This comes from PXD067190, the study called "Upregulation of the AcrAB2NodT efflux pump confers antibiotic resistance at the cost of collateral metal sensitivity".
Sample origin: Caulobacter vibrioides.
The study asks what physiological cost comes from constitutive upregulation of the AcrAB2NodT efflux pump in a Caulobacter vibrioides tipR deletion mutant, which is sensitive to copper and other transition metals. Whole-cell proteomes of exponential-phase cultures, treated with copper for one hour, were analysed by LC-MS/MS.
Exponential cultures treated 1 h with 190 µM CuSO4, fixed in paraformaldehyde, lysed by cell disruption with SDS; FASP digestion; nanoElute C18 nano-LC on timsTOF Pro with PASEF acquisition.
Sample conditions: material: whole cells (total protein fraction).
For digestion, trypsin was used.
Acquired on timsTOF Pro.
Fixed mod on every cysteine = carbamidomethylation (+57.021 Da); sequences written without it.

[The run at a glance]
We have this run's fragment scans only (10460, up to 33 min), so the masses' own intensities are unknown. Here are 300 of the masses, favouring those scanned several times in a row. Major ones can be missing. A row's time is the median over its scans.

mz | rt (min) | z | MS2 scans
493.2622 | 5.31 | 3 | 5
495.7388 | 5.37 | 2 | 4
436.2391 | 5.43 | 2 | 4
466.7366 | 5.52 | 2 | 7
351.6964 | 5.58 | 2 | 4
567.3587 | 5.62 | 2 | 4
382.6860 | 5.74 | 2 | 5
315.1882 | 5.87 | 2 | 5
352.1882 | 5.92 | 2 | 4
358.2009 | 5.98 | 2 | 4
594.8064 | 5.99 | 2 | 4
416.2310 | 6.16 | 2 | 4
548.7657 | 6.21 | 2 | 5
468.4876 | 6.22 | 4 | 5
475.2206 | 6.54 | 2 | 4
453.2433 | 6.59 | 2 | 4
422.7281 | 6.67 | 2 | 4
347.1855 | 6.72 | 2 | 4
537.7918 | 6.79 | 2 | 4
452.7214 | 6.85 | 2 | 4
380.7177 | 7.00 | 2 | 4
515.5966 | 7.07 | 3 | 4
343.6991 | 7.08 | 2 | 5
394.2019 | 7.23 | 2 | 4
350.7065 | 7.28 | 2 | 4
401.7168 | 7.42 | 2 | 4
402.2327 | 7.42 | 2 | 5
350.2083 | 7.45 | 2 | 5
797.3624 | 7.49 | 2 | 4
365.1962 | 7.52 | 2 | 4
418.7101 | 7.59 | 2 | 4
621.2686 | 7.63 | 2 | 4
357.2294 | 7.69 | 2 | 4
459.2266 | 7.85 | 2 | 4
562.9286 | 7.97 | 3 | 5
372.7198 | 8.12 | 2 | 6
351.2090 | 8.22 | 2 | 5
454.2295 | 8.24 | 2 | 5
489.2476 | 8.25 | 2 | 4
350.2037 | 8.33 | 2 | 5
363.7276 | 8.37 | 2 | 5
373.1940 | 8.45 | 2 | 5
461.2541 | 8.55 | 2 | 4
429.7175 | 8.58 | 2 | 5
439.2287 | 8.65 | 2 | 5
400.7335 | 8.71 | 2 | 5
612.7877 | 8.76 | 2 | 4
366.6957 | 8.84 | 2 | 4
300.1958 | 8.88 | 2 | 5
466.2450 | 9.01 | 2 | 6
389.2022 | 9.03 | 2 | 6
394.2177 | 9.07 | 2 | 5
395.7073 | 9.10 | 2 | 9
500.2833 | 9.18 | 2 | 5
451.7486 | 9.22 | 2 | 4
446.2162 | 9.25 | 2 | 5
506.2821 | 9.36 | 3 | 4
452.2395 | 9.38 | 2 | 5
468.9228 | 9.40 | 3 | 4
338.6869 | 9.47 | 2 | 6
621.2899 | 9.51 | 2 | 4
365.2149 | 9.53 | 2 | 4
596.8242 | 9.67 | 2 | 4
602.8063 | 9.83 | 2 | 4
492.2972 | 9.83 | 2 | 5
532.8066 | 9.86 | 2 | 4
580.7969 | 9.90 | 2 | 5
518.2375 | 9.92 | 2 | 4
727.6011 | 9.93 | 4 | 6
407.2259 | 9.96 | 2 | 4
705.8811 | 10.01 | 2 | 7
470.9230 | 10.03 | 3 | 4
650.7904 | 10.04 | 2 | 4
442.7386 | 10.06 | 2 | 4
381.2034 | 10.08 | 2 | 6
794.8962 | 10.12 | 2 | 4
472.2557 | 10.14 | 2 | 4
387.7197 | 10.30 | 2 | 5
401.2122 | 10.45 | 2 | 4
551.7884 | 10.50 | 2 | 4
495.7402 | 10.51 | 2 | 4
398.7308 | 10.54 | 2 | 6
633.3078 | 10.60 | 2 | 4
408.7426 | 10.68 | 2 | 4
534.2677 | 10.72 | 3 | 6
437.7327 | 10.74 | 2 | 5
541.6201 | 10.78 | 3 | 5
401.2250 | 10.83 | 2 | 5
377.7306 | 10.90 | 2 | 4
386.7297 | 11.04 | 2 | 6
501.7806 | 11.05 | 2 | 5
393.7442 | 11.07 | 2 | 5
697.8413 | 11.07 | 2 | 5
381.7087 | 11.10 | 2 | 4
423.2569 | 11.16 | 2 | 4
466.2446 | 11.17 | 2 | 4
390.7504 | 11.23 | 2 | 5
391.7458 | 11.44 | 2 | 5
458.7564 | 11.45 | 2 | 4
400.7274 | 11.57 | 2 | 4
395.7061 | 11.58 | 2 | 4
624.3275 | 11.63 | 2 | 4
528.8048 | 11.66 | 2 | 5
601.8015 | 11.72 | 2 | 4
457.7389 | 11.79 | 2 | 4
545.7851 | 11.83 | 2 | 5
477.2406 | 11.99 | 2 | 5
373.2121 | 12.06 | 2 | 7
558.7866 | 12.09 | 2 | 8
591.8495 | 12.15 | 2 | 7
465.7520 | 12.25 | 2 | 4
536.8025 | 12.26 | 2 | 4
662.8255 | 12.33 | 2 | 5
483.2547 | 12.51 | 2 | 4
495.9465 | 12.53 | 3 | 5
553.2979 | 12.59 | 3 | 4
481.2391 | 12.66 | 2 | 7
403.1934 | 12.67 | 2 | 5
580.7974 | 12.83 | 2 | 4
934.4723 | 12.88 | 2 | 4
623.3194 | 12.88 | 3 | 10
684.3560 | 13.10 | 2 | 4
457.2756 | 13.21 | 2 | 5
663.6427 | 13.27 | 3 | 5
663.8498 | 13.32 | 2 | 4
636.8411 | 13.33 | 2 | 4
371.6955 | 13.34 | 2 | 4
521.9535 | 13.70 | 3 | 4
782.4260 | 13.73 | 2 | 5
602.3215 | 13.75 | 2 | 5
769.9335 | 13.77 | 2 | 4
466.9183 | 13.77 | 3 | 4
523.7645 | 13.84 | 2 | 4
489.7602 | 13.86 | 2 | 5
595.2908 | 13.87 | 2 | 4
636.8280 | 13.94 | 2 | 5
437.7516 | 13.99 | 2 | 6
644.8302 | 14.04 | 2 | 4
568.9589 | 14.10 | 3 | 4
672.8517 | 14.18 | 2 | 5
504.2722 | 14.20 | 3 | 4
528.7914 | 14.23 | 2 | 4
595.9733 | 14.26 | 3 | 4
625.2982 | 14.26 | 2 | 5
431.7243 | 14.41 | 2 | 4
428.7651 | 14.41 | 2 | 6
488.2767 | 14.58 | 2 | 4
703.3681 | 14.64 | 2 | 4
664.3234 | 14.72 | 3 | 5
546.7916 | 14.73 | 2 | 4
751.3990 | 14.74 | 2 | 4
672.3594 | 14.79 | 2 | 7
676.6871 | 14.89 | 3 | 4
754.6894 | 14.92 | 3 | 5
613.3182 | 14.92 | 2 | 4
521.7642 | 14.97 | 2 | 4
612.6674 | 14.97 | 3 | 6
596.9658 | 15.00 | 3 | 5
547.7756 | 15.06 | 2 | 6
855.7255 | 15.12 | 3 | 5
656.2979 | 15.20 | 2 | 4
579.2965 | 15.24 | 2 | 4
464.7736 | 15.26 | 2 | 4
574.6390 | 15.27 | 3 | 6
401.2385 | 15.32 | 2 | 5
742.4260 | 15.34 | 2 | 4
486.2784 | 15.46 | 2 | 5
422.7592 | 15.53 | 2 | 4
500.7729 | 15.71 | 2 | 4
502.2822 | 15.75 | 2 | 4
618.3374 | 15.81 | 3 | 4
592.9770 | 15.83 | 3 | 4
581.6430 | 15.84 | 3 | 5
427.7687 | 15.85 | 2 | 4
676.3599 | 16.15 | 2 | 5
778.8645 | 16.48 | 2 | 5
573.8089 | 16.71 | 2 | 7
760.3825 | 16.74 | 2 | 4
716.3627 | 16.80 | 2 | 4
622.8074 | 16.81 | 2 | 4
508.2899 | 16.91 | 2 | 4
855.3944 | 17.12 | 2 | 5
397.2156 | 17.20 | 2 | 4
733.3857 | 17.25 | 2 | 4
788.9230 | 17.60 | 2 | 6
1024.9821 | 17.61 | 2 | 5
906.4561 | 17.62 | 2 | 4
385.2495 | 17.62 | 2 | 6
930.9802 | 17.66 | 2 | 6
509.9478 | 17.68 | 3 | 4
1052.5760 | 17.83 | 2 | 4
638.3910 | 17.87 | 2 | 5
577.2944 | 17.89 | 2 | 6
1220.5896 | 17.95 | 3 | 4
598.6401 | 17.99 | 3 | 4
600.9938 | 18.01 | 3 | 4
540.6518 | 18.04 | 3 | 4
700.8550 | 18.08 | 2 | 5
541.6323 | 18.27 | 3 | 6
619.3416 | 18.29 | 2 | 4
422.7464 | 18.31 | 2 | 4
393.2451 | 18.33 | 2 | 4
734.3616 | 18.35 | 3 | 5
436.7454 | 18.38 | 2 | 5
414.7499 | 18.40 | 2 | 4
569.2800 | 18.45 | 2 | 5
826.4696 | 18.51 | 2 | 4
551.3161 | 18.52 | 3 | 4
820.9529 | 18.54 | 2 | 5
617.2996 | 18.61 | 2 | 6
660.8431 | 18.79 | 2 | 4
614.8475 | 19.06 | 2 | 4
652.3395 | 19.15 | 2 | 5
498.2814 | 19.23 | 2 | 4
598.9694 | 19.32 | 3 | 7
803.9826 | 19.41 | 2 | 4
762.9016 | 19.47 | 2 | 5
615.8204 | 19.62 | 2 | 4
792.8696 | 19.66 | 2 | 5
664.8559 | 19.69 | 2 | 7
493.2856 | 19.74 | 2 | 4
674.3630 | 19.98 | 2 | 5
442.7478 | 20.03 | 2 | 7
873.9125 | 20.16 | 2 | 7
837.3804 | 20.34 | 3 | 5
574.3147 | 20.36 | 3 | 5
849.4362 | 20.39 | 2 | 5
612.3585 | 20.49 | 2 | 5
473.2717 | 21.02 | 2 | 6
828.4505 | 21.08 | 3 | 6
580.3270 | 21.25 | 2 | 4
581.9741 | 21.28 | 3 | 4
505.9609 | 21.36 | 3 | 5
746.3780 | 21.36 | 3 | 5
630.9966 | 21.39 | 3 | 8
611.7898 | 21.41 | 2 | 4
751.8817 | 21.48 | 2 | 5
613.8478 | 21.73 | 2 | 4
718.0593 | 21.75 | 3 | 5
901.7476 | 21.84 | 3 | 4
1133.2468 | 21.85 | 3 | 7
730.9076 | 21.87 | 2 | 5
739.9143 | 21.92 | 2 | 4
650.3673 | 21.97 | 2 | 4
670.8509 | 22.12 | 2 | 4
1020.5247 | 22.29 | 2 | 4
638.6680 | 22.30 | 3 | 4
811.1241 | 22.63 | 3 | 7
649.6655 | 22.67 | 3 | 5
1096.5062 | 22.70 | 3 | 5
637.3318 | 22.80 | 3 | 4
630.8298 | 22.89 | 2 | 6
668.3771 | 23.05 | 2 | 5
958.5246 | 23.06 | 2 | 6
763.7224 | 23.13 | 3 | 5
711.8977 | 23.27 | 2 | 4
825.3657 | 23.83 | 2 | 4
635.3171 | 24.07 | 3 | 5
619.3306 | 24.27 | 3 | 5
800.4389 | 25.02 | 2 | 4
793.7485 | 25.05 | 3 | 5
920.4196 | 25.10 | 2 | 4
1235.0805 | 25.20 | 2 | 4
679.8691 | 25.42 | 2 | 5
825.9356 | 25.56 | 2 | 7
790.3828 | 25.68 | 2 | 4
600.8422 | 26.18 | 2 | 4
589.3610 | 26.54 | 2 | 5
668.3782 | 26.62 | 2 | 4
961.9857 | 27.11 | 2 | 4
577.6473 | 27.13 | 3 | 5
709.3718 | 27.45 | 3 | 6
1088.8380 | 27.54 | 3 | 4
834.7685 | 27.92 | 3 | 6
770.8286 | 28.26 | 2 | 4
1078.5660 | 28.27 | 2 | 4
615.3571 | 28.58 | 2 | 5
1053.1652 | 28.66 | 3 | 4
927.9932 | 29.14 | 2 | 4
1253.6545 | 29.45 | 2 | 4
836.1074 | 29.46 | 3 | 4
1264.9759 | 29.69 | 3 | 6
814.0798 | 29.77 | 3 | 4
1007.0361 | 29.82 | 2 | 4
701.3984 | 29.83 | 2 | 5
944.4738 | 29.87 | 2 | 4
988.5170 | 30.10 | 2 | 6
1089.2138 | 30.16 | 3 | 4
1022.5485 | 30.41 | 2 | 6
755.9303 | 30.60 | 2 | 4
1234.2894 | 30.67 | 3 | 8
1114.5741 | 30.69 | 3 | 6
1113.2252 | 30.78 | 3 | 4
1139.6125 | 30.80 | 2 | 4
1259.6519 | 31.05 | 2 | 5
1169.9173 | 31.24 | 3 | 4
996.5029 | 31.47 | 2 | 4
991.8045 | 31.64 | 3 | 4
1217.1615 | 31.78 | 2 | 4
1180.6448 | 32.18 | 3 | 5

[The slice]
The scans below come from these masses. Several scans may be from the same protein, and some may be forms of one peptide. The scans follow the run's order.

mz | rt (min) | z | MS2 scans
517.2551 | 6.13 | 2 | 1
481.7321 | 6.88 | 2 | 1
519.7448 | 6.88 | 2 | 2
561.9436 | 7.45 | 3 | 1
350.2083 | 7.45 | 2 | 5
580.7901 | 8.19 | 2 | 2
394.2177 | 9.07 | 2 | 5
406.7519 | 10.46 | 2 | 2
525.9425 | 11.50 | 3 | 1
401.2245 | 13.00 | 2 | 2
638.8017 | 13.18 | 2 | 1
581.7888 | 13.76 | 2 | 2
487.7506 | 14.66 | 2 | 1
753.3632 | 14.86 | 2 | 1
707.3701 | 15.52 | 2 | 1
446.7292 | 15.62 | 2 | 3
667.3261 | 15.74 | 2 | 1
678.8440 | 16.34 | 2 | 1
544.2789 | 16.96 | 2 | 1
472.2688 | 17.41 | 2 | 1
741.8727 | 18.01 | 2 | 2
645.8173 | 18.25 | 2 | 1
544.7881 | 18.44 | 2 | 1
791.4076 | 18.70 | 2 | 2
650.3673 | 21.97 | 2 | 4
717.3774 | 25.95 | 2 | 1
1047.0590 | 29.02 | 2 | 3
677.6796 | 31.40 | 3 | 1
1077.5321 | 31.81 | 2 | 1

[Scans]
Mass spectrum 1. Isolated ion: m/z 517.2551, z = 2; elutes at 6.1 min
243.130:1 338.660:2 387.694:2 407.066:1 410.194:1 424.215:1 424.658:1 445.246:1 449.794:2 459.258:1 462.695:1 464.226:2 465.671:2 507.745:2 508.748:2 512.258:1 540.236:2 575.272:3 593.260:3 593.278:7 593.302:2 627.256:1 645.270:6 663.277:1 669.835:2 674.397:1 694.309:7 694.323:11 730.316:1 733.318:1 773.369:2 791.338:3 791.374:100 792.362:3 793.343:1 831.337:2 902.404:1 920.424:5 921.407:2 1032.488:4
Identified fragments: 464.23 = y4, 593.28 = y5 +E, 694.32 = y6 +T, 791.37 = y7 +P, 920.42 = y8 +E, 243.13 = b2 +IE, 575.27 = y5-H2O, 338.66 = y6-H2O++, 773.37 = y7-H2O, 902.40 = y8-H2O, 508.75 = precursor-NH3++, 645.27 = internal-PTETES
ID: IEPTETESK - very strong

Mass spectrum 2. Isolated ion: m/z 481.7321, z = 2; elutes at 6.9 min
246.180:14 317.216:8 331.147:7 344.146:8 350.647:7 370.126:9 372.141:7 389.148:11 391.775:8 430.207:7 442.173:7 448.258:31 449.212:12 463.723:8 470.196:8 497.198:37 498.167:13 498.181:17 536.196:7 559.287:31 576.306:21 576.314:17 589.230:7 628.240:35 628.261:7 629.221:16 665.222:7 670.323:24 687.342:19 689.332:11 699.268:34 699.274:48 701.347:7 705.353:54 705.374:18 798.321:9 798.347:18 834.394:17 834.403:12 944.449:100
Identified fragments: 246.18 = y2 +VK, 317.22 = y3 +A, 448.26 = y4 +M, 576.31 = y5 +Q, 705.35 = y6 +E, 834.40 = y7 +E, 559.29 = y5-NH3, 687.34 = y6-H2O, 370.13 = b3-NH3, 497.20 = b4-H2O, 498.18 = b4-NH3, 628.24 = b5-H2O, 629.22 = b5-NH3, 699.27 = b6-H2O, 798.35 = b7-H2O, 389.15 = internal-EQM, 430.21 = internal-QMAV
ID: QEEQMAVK - very strong

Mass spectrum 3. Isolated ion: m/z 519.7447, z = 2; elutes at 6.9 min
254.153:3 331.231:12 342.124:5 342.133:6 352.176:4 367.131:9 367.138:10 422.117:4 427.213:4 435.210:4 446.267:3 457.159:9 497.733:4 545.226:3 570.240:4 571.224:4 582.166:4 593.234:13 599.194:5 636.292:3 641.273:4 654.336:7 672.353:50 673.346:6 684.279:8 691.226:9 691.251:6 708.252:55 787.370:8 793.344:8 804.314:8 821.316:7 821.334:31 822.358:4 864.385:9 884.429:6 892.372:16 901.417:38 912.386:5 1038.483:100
Identified fragments: 331.23 = y3 +LAK, 672.35 = y6 +PED, 787.37 = y7 +D, 901.42 = y8 +N, 367.14 = b3 +HND, 593.23 = b5 +PE, 708.25 = b6 +D, 821.33 = b7 +L, 892.37 = b8 +A, 654.34 = y6-H2O, 691.23 = b6-NH3, 804.31 = b7-NH3, 793.34 = a7, 342.12 = internal-DPE
ID: HNDPEDLAK - very strong

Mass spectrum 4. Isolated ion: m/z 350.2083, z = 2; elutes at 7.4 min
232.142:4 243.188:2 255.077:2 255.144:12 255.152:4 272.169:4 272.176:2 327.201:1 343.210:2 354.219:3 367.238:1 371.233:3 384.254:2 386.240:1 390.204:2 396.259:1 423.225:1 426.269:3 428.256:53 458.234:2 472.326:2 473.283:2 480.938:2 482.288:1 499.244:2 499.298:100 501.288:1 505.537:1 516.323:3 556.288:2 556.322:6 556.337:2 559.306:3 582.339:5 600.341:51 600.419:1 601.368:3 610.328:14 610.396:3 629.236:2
Identified fragments: 272.17 = y2 +PR, 371.23 = y3 +V, 499.30 = y5 +AG, 600.34 = y6 +T, 428.26 = b5, 255.14 = y2-NH3, 354.22 = y3-NH3, 582.34 = y6-H2O
ID: VTAGVPR - strong

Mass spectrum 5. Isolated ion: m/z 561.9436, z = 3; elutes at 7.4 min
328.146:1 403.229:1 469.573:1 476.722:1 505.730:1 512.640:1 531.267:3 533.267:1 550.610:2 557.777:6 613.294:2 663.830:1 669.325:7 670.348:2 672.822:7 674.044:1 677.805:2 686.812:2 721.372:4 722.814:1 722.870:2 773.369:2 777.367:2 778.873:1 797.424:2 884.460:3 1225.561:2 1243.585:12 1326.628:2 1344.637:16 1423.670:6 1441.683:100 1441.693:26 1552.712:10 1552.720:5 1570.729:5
Relative to scan 1, the neutral mass is about 650.31 Da heavier. Moved by the same mass: scan 1's y5 to 1243.59 (y10 here), y6 to 1344.64 (y11 here), y7 to 1441.69 (y12 here), y8 to 1570.73 (y13 here).
Identified fragments: 403.23 = y3 +LDR, 669.33 = y5 +HE, 797.42 = y6 +K, 884.46 = y7 +S, 557.78 = y9++ +TE, 1243.59 = y10 +E, 1344.64 = y11 +T, 672.82 = y11++, 1441.69 = y12 +P, 1570.73 = y13 +E, 613.29 = y10-H2O++, 1326.63 = y11-H2O, 1423.67 = y12-H2O, 1552.72 = y13-H2O
ID: IEPTETESKHELDR - very strong

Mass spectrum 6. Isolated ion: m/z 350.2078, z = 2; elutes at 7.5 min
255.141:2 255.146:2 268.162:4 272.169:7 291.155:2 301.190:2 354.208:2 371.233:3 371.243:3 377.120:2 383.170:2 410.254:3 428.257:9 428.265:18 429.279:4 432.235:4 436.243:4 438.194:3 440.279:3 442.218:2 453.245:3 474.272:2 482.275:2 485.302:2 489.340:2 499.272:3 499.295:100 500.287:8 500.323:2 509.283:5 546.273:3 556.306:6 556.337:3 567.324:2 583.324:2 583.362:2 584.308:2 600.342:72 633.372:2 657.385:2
The same precursor as scan 4 and at about the same time. Recurring here: that scan's b5, y2, y3, y5 and y6.
Identified fragments: 272.17 = y2 +PR, 371.24 = y3 +V, 428.27 = y4 +G, 499.30 = y5 +A, 600.34 = y6 +T, 428.26 = b5, 255.15 = y2-NH3, 354.21 = y3-NH3, 410.25 = y4-H2O, 482.28 = y5-NH3, 583.32 = y6-NH3
ID: VTAGVPR - very strong

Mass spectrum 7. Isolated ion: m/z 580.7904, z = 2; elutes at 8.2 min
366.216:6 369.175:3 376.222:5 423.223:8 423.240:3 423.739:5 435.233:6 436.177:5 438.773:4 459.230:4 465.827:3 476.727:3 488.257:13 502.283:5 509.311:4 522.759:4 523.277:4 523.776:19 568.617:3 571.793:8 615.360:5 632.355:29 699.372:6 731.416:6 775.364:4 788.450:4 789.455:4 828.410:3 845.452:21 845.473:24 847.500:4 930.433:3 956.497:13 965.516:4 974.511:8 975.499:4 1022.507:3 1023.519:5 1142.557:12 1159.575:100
Identified fragments: 632.36 = y5, 731.42 = y6 +V, 366.22 = y6++, 788.45 = y7 +G, 845.47 = y8 +G, 423.24 = y8++, 974.51 = y9 +E, 523.28 = y10++ +A, 956.50 = y9-H2O, 571.79 = precursor-H2O++
ID: DAEGGVEKLDK - very strong

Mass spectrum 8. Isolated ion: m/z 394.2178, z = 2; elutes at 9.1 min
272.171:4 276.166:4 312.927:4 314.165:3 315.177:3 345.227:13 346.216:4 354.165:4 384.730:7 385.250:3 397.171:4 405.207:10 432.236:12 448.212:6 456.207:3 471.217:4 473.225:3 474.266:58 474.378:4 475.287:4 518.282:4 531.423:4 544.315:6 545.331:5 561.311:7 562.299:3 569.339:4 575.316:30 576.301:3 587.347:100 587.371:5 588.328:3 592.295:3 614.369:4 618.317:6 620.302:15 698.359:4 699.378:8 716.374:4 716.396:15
Identified fragments: 345.23 = y3 +AVR, 474.27 = y4 +E, 587.35 = y5 +L, 716.40 = y6 +E, 314.17 = b3 +AEL, 569.34 = y5-H2O, 699.38 = y6-NH3
ID: AELEAVR - strong

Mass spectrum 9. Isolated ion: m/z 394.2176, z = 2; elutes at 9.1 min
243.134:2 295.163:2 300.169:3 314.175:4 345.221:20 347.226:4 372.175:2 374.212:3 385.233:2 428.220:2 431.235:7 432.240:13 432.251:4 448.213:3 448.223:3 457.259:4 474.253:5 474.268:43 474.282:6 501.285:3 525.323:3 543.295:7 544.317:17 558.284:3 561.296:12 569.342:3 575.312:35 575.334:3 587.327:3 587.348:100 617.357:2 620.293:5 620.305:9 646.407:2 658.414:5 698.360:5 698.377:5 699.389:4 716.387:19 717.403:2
Same precursor as scan 8 and at about the same time. The peaks in common include scan 8's y3, y4, y5 and y6.
Identified fragments: 345.22 = y3 +AVR, 474.27 = y4 +E, 587.35 = y5 +L, 716.39 = y6 +E, 314.18 = b3 +AEL, 569.34 = y5-H2O, 698.38 = y6-H2O, 243.13 = internal-EL, 372.18 = internal-ELE
ID: AELEAVR - strong

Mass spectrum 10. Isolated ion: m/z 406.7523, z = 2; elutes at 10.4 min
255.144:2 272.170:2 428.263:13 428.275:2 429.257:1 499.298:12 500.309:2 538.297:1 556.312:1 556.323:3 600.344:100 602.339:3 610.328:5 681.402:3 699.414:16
Relative to scan 4, the neutral mass is about 113.09 Da heavier. The peaks in common include scan 4's y2, y5 and y6.
Identified fragments: 272.17 = y2 +PR, 428.26 = y4 +GV, 499.30 = y5 +A, 600.34 = y6 +T, 699.41 = y7 +V, 255.14 = y2-NH3, 681.40 = y7-H2O
ID: IVTAGVPR - very strong

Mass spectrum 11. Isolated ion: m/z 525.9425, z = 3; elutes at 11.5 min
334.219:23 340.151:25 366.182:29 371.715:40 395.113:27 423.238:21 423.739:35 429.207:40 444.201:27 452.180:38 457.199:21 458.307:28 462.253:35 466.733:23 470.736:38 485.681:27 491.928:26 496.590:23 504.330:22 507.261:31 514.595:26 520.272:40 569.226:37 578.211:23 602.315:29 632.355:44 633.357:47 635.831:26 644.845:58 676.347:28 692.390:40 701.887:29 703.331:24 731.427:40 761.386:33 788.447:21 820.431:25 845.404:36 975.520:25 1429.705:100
Against scan 7, the neutral mass is about 415.24 Da heavier. Shared peaks include scan 7's y5, y6, y7 and y8++.
Identified fragments: 632.36 = y5, 731.43 = y6 +V, 788.45 = y7 +G, 423.24 = y8++ +G, 644.85 = y12++, 602.32 = b6, 366.18 = b7++ +E, 845.40 = b9 +GG, 1429.71 = b14, 635.83 = y12-H2O++, 692.39 = y13-H2O++, 520.27 = precursor-NH3+++
ID: SSLKDAEGGVEKLDK - very strong

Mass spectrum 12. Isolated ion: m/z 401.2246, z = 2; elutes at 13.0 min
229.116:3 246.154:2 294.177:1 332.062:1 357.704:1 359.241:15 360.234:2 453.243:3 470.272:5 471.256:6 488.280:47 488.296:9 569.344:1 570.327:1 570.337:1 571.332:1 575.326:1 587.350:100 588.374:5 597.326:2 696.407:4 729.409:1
Identified fragments: 246.15 = y2 +AR, 359.24 = y3 +I, 488.28 = y4 +E, 587.35 = y5 +V, 294.18 = y5++, 470.27 = y4-H2O, 471.26 = y4-NH3, 569.34 = y5-H2O, 570.33 = y5-NH3, 229.12 = internal-VE
ID: DVVEIAR - very strong

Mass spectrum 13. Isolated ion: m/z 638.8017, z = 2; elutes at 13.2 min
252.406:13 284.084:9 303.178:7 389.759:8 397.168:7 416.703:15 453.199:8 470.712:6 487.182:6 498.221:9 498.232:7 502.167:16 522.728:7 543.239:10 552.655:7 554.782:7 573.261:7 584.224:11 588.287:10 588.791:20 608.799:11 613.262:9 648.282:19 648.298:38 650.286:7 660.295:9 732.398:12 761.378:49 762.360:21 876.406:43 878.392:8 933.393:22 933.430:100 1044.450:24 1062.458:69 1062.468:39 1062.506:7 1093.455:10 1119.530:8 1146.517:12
Identified fragments: 648.30 = y5, 761.38 = y6 +L, 933.43 = y8 +DG, 588.29 = y10++ +EL, 498.22 = b5-H2O
ID: TELDGLPM(+15.99)QEK - moderate; or TLEDGLPM(+15.99)QEK - very weak
Two adjacent residues could be the other way round.

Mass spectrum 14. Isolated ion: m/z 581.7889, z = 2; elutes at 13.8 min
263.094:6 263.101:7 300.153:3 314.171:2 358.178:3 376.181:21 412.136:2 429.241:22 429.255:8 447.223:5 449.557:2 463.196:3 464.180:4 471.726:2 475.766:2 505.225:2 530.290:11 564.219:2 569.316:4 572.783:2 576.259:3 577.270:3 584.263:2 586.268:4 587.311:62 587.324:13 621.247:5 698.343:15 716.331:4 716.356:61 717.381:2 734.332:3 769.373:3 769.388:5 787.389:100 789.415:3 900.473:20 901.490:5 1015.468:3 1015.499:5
Identified fragments: 429.24 = y4, 530.29 = y5 +T, 587.31 = y6 +G, 716.36 = y7 +E, 787.39 = y8 +A, 900.47 = y9 +I, 1015.50 = y10 +D, 263.10 = b2 +FD, 376.18 = b3 +I, 447.22 = b4 +A, 576.26 = b5 +E, 734.33 = b7 +GT, 698.34 = y7-H2O, 769.37 = y8-H2O, 358.18 = b3-H2O, 572.78 = precursor-H2O++, 300.15 = internal-DIA, 314.17 = internal-IAE
ID: FDIAEGTPQGK - very strong

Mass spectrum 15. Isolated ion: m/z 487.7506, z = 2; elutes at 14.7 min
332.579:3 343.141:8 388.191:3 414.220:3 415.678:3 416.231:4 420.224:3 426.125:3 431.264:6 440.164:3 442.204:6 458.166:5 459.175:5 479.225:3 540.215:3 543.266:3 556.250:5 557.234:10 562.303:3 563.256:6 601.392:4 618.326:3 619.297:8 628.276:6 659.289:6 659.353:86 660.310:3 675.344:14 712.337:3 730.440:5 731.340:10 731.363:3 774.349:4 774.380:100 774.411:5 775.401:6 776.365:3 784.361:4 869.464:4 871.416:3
Identified fragments: 431.26 = y4, 562.30 = y5 +M, 659.35 = y6 +P, 774.38 = y7 +D, 869.46 = y8-H2O, 343.14 = internal-PMN
ID: SIDPMNVAK - very strong

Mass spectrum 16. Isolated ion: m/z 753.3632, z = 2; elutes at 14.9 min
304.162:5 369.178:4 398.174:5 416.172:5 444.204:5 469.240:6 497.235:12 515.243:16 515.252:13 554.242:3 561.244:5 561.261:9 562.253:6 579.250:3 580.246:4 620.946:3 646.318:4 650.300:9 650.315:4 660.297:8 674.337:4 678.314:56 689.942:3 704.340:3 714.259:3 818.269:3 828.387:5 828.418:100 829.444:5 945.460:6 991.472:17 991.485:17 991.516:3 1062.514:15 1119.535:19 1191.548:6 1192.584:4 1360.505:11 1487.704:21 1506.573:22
Identified fragments: 304.16 = y2 +ER, 561.26 = y5 +GAE, 674.34 = y6 +L, 828.42 = y8 +PG, 991.49 = y9 +Y, 1062.51 = y10 +A, 1119.54 = y11 +G, 646.32 = y13++ +TA, 444.20 = b5, 515.24 = b6 +A, 678.31 = b7 +Y, 945.46 = b10 +PGL, 416.17 = y3-NH3, 369.18 = b4-H2O, 497.24 = b6-H2O, 660.30 = b7-H2O, 650.32 = a7
ID: VDTAGAYPGLGAEER - very strong

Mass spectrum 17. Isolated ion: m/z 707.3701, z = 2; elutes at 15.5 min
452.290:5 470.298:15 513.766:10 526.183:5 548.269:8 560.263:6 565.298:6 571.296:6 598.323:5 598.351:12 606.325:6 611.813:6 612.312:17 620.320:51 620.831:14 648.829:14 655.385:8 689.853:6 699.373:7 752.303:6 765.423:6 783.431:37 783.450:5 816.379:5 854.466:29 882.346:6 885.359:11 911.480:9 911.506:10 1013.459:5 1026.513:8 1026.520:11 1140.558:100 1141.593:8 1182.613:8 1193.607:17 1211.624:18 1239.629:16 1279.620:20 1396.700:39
Identified fragments: nothing assigned
ID: unassigned

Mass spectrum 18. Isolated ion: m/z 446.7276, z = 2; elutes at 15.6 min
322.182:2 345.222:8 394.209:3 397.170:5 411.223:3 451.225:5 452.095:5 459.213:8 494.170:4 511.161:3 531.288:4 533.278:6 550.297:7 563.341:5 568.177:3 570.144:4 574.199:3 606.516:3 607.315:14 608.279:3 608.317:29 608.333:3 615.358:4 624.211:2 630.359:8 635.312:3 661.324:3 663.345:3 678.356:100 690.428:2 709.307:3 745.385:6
Identified fragments: 322.18 = y2 +FR, 451.23 = y3 +E, 550.30 = y4 +V, 607.32 = y5 +G, 678.36 = y6 +A, 533.28 = y4-NH3, 661.32 = y6-NH3
ID: DVAGVEFR - very strong

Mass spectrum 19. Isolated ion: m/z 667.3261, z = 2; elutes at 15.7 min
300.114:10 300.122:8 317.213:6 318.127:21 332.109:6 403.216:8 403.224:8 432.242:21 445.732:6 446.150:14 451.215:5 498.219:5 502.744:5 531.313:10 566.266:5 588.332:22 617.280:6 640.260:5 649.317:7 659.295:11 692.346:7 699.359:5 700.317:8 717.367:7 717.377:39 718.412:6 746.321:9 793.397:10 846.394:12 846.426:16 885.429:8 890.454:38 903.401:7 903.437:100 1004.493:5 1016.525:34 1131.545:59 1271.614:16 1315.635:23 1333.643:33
Identified fragments: 317.21 = y3 +LGK, 432.24 = y4 +D, 531.31 = y5 +V, 588.33 = y6 +G, 717.38 = y7 +E, 846.43 = y8 +E, 903.44 = y9 +G, 1016.53 = y10 +L, 1131.55 = y11 +D, 318.13 = b3 +TTD, 617.28 = b6 +LGE, 746.32 = b7 +E, 699.36 = y7-H2O, 885.43 = y9-H2O, 300.12 = b3-H2O, 1333.64 = precursor
ID: TTDLGEEGVDLGK - very strong

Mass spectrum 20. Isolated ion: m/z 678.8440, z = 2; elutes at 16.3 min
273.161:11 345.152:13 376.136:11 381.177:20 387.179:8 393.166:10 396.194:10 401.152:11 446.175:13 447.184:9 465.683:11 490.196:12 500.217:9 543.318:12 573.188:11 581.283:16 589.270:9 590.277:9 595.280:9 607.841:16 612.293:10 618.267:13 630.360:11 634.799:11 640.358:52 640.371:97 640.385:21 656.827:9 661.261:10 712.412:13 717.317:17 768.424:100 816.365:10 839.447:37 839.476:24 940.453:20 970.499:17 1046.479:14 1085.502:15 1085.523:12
Identified fragments: 543.32 = y5, 640.37 = y6 +P, 768.42 = y8 +GA, 839.48 = y9 +A, 970.50 = y10 +M, 1085.52 = y11 +D, 589.27 = b6, 717.32 = b8 +GA, 500.22 = b5-H2O, 381.18 = internal-PPAD
ID: AVTDMAGAPPADLK - strong

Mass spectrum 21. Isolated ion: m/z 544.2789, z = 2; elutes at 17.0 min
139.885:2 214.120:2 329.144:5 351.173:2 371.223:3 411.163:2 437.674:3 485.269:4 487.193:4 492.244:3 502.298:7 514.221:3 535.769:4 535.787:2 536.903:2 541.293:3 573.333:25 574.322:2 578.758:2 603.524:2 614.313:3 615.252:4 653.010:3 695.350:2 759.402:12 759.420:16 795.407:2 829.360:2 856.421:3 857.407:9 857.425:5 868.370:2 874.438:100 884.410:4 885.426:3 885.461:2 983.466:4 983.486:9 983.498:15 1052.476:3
Identified fragments: 502.30 = y4, 573.33 = y5 +A, 759.42 = y6 +W, 874.44 = y7 +D, 214.12 = b2 +NV, 329.14 = b3 +D, 371.22 = y3-NH3, 485.27 = y4-NH3, 856.42 = y7-H2O, 857.41 = y7-NH3, 535.77 = precursor-NH3++, 487.19 = internal-DWAN
ID: NVDWANQLK - very strong

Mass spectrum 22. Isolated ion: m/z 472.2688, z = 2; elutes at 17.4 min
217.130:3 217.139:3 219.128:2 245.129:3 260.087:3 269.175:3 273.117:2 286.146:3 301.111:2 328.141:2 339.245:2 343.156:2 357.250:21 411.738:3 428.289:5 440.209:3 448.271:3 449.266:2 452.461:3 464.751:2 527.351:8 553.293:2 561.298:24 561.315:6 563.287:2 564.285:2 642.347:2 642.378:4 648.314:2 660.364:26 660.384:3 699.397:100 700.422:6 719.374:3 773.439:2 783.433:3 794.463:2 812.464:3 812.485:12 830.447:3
Identified fragments: 357.25 = y3 +PLK, 428.29 = y4 +A, 527.35 = y5 +V, 642.38 = y6 +D, 699.40 = y7 +G, 812.49 = y8 +I, 245.13 = b2 +MI, 794.46 = y8-H2O, 217.14 = a2, 343.16 = internal-GDVA
ID: MIGDVAPLK - very strong

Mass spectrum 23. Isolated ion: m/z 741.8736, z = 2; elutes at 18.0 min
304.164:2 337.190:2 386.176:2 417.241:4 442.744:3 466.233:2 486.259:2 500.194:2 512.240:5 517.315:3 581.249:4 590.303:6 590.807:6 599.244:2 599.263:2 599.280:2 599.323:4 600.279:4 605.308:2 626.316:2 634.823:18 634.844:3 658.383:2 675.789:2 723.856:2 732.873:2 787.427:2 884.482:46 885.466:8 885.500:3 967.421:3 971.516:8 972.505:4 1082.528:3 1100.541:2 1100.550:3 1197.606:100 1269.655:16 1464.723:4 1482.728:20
Identified fragments: 304.16 = y2 +ER, 417.24 = y3 +L, 658.38 = y6 +AAV, 787.43 = y7 +E, 884.48 = y8 +P, 442.74 = y8++, 971.52 = y9 +S, 486.26 = y9++, 1100.55 = y10 +E, 1197.61 = y11 +P, 634.82 = y12++ +A, 512.24 = b5, 599.26 = b6 +S, 967.42 = b10, 1082.53 = y10-H2O, 590.30 = y11-H2O++, 626.32 = y12-NH3++, 581.25 = b6-H2O, 732.87 = precursor-H2O++, 1482.73 = precursor, 590.81 = y11-H2O++ M+1
ID: VDAPESPEAAVLER - very strong

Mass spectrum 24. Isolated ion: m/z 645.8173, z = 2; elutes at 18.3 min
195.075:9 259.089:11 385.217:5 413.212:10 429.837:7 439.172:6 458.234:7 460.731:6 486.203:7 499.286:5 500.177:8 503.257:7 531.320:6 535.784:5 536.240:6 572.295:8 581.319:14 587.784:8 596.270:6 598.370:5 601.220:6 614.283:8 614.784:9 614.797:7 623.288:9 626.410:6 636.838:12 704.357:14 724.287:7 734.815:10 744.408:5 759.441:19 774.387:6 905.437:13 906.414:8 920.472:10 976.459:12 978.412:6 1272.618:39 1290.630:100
Identified fragments: 531.32 = y4, 759.44 = y6 +DI, 259.09 = b2 +EE, 626.41 = y5-H2O, 572.30 = y9-H2O++, 1290.63 = precursor
ID: EELCDILDRK - moderate; or AEIAMASIAPCR isolated at M+1 - very weak
Another sequence also explains some of the peaks.

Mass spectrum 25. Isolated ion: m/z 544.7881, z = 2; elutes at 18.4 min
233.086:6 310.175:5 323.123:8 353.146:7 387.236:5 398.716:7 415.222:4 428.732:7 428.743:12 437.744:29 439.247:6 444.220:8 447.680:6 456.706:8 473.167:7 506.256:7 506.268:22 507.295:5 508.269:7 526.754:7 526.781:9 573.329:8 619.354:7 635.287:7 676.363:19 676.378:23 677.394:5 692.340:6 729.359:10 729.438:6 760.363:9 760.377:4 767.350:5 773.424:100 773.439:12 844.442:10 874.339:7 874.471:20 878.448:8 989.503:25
Identified fragments: 506.27 = y4, 619.35 = y5 +I, 676.38 = y6 +G, 773.42 = y7 +P, 874.47 = y8 +T, 437.74 = y8++, 989.50 = y9 +D, 428.73 = y8-H2O++
ID: VDTPGIFSPR - very strong

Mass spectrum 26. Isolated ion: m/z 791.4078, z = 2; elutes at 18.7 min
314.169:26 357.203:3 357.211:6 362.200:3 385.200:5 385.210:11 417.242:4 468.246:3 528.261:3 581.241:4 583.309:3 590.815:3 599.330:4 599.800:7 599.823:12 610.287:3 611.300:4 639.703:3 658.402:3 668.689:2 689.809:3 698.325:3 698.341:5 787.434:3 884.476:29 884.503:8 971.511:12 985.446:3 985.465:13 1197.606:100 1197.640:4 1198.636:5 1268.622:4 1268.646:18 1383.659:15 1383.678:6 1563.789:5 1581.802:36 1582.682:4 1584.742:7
Compared with scan 23, this peptide measures about 99.07 Da heavier. Recurring here: that scan's y3, y7, y8, y9 and y11. Moved by the same mass: that scan's b5 to 611.30 (b6 here), b6 to 698.34 (b7 here).
Identified fragments: 417.24 = y3 +LER, 787.43 = y7, 884.48 = y8 +P, 971.51 = y9 +S, 1197.61 = y11 +PE, 1268.65 = y12 +A, 1383.68 = y13 +D, 314.17 = b3 +VVD, 385.21 = b4 +A, 611.30 = b6 +PE, 698.34 = b7 +S, 357.21 = a4, 583.31 = a6, 1581.80 = precursor, 468.25 = internal-PEAAV
ID: VVDAPESPEAAVLER - very strong

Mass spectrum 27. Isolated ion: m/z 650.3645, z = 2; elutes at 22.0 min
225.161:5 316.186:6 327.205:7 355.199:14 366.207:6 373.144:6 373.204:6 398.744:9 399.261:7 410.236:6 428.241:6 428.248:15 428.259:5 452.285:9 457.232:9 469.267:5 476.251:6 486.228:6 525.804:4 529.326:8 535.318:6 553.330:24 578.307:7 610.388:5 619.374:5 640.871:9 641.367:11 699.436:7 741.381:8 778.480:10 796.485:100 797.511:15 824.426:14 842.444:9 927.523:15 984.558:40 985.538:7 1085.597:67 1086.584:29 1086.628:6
Identified fragments: 529.33 = y5, 699.44 = y7 +AV, 796.49 = y8 +P, 398.74 = y8++, 927.52 = y9 +M, 984.56 = y10 +G, 1085.60 = y11 +T, 316.19 = b3 +TLT, 373.20 = b4 +G, 842.44 = b9, 327.21 = y3-H2O, 610.39 = y6-H2O, 778.48 = y8-H2O, 355.20 = b4-H2O, 486.23 = b5-H2O, 824.43 = b9-H2O, 641.37 = precursor-H2O++, 452.29 = internal-PAVAL, 553.33 = internal-PAVALT
ID: TLTGMPAVALTPK - very strong

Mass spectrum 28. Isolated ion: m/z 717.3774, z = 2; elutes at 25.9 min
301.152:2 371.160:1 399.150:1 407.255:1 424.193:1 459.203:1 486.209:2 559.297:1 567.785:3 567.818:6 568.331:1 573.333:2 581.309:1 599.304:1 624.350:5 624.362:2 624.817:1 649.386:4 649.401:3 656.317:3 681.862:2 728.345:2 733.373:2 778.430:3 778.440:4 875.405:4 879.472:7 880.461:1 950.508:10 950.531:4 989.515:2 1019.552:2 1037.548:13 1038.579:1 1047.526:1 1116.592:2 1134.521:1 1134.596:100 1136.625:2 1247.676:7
Identified fragments: 407.26 = y3 +FLK, 649.39 = y5 +IE, 778.43 = y6 +E, 879.47 = y7 +T, 950.51 = y8 +A, 1037.55 = y9 +S, 1134.60 = y10 +P, 1247.68 = y11 +L, 624.35 = y11++, 681.86 = y12++ +D, 656.32 = b7, 1019.55 = y9-H2O, 1116.59 = y10-H2O, 559.30 = y10-NH3++
ID: ADLPSATEIEFLK - very strong

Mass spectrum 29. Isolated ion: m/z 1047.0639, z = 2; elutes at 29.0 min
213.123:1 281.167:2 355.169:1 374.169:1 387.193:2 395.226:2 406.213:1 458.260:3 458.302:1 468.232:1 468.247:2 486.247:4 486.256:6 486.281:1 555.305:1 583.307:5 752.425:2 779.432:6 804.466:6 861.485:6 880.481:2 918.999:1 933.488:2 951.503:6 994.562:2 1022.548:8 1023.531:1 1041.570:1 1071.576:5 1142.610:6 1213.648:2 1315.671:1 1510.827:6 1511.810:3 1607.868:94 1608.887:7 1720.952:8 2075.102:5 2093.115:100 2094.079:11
Identified fragments: 458.30 = y4, 1071.58 = y10, 1142.61 = y11 +A, 1213.65 = y12 +A, 1510.83 = y15 +PVT, 1607.87 = y16 +P, 1720.95 = y17 +L, 486.26 = b5, 583.31 = b6 +P, 779.43 = b8 +PV, 880.48 = b9 +T, 951.50 = b10 +A, 1022.55 = b11 +A, 468.25 = b5-H2O, 933.49 = b10-H2O, 458.26 = a5, 2093.12 = precursor, 395.23 = internal-PPVT
ID: TGVDLPPVTAAPSSDLNGLLR - strong

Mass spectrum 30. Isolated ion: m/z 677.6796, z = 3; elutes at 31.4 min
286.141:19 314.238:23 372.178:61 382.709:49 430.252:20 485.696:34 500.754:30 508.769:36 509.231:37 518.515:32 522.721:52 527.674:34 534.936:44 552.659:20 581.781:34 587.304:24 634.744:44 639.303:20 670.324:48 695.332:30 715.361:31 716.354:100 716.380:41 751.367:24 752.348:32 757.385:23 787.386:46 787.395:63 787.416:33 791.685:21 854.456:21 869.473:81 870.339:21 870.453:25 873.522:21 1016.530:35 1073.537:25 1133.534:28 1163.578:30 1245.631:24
Relative to scan 14, the neutral mass is about 868.45 Da heavier. Shared peaks include that scan's y6, y7 and y8.
Identified fragments: 587.30 = y6, 716.35 = y7 +E, 787.40 = y8 +A, 581.78 = y11++ +FDI, 372.18 = b3 +EEL, 869.47 = b8, 1016.53 = b9 +F, 286.14 = internal-LGD
ID: EELGDVILFDIAEGTPQGK - strong

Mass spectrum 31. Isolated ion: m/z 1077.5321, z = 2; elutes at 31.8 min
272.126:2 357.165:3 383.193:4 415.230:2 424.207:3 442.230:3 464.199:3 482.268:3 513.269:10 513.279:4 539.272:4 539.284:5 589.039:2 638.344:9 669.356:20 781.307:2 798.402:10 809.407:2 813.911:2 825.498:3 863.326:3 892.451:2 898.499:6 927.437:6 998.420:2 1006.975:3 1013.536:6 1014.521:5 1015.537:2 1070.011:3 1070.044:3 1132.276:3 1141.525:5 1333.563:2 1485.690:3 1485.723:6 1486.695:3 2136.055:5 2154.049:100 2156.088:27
Identified fragments: 482.27 = y4, 539.28 = y5 +G, 638.34 = y6 +V, 898.50 = y8 +FI, 1013.54 = y9 +D, 1485.72 = y13, 892.45 = y17++, 442.23 = b5, 513.27 = b6 +A, 669.36 = b8 +GV, 798.40 = b9 +E, 927.44 = b10 +E, 1141.53 = b12 +DV, 272.13 = internal-AEA
ID: GLAEAAGVEEDVDFIVGTFSK - very strong

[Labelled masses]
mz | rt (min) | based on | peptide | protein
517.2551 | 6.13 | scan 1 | IEPTETESK | gcvPB
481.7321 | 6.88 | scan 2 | QEEQMAVK | Uncharacterized protein (Q9AB60)
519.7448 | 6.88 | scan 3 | HNDPEDLAK | spt
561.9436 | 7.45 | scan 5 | IEPTETESKHELDR | gcvPB
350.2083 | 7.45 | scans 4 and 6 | VTAGVPR | mdh
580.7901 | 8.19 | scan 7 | DAEGGVEKLDK | TraB/GumN family protein (A0A290MKB9)
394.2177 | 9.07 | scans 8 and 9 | AELEAVR | Uncharacterized protein (Q9AB60)
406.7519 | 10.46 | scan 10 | IVTAGVPR | mdh
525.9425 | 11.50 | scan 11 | SSLKDAEGGVEKLDK | TraB/GumN family protein (A0A290MKB9)
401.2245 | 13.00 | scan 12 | DVVEIAR | gcvPB
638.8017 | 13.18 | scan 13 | TELDGLPM(+15.99)QEK (uncertain) | Peptidase, M20/M25/M40 family (Q9A4M1), if the peptide is right
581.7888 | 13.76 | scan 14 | FDIAEGTPQGK | mdh
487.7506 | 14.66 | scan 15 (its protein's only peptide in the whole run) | SIDPMNVAK | DUF3253 domain-containing protein (A0A258D1V1) (rests on one peptide)
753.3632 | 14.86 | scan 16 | VDTAGAYPGLGAEER | accA
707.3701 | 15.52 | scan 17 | unknown | -
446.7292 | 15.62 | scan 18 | DVAGVEFR | DUF4170 domain-containing protein (A0A290MMX4)
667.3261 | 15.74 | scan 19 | TTDLGEEGVDLGK | ctrA
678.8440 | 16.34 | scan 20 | AVTDMAGAPPADLK | Peptidase, M20/M25/M40 family (Q9A4M1)
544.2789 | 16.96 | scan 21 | NVDWANQLK | TraB/GumN family protein (A0A290MKB9)
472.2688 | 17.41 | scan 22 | MIGDVAPLK | spt
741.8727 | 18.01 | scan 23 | VDAPESPEAAVLER | queF
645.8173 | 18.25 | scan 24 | EELCDILDRK (uncertain) | era, if the peptide is right
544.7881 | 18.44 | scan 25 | VDTPGIFSPR | era
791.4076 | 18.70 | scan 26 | VVDAPESPEAAVLER | queF
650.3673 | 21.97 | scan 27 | TLTGMPAVALTPK | gcvPB
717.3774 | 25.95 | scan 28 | ADLPSATEIEFLK | TraB/GumN family protein (A0A290MKB9)
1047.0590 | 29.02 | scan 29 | TGVDLPPVTAAPSSDLNGLLR | gcvPB
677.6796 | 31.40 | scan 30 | EELGDVILFDIAEGTPQGK | mdh
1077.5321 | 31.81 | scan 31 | GLAEAAGVEEDVDFIVGTFSK | spt

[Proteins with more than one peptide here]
- Scans 1, 5, 12, 27 and 29: 5 peptides of Probable glycine dehydrogenase (decarboxylating) subunit 2 (gcvPB, Q9A354). These scans cover residues 45-65, 149-161, 251-257 and 455-468 of its 524 residues.
- Scans 2, 8 and 9: 2 peptides of Uncharacterized protein (CC_0371, Q9AB60). These scans cover residues 47-53 and 71-78 of its 129 residues.
- Scans 3, 22 and 31: 3 peptides of Serine palmitoyltransferase (spt, A0A0H3C7E9). These scans cover residues 156-164, 186-194 and 224-244 of its 404 residues.
- Scans 4, 6, 10, 14 and 30: 4 peptides of Malate dehydrogenase (mdh, Q9A2B1). These scans cover residues 25-43 and 76-83 of its 320 residues.
- Scans 7, 11, 21 and 28: 4 peptides of TraB/GumN family protein (CA606_08865, A0A290MKB9). These scans cover residues 185-212 and 249-257 of its 296 residues.
- Scans 23 and 26: 2 peptides of NADPH-dependent 7-cyano-7-deazaguanine reductase (queF, Q9A515). These scans cover residues 12-26 of its 151 residues.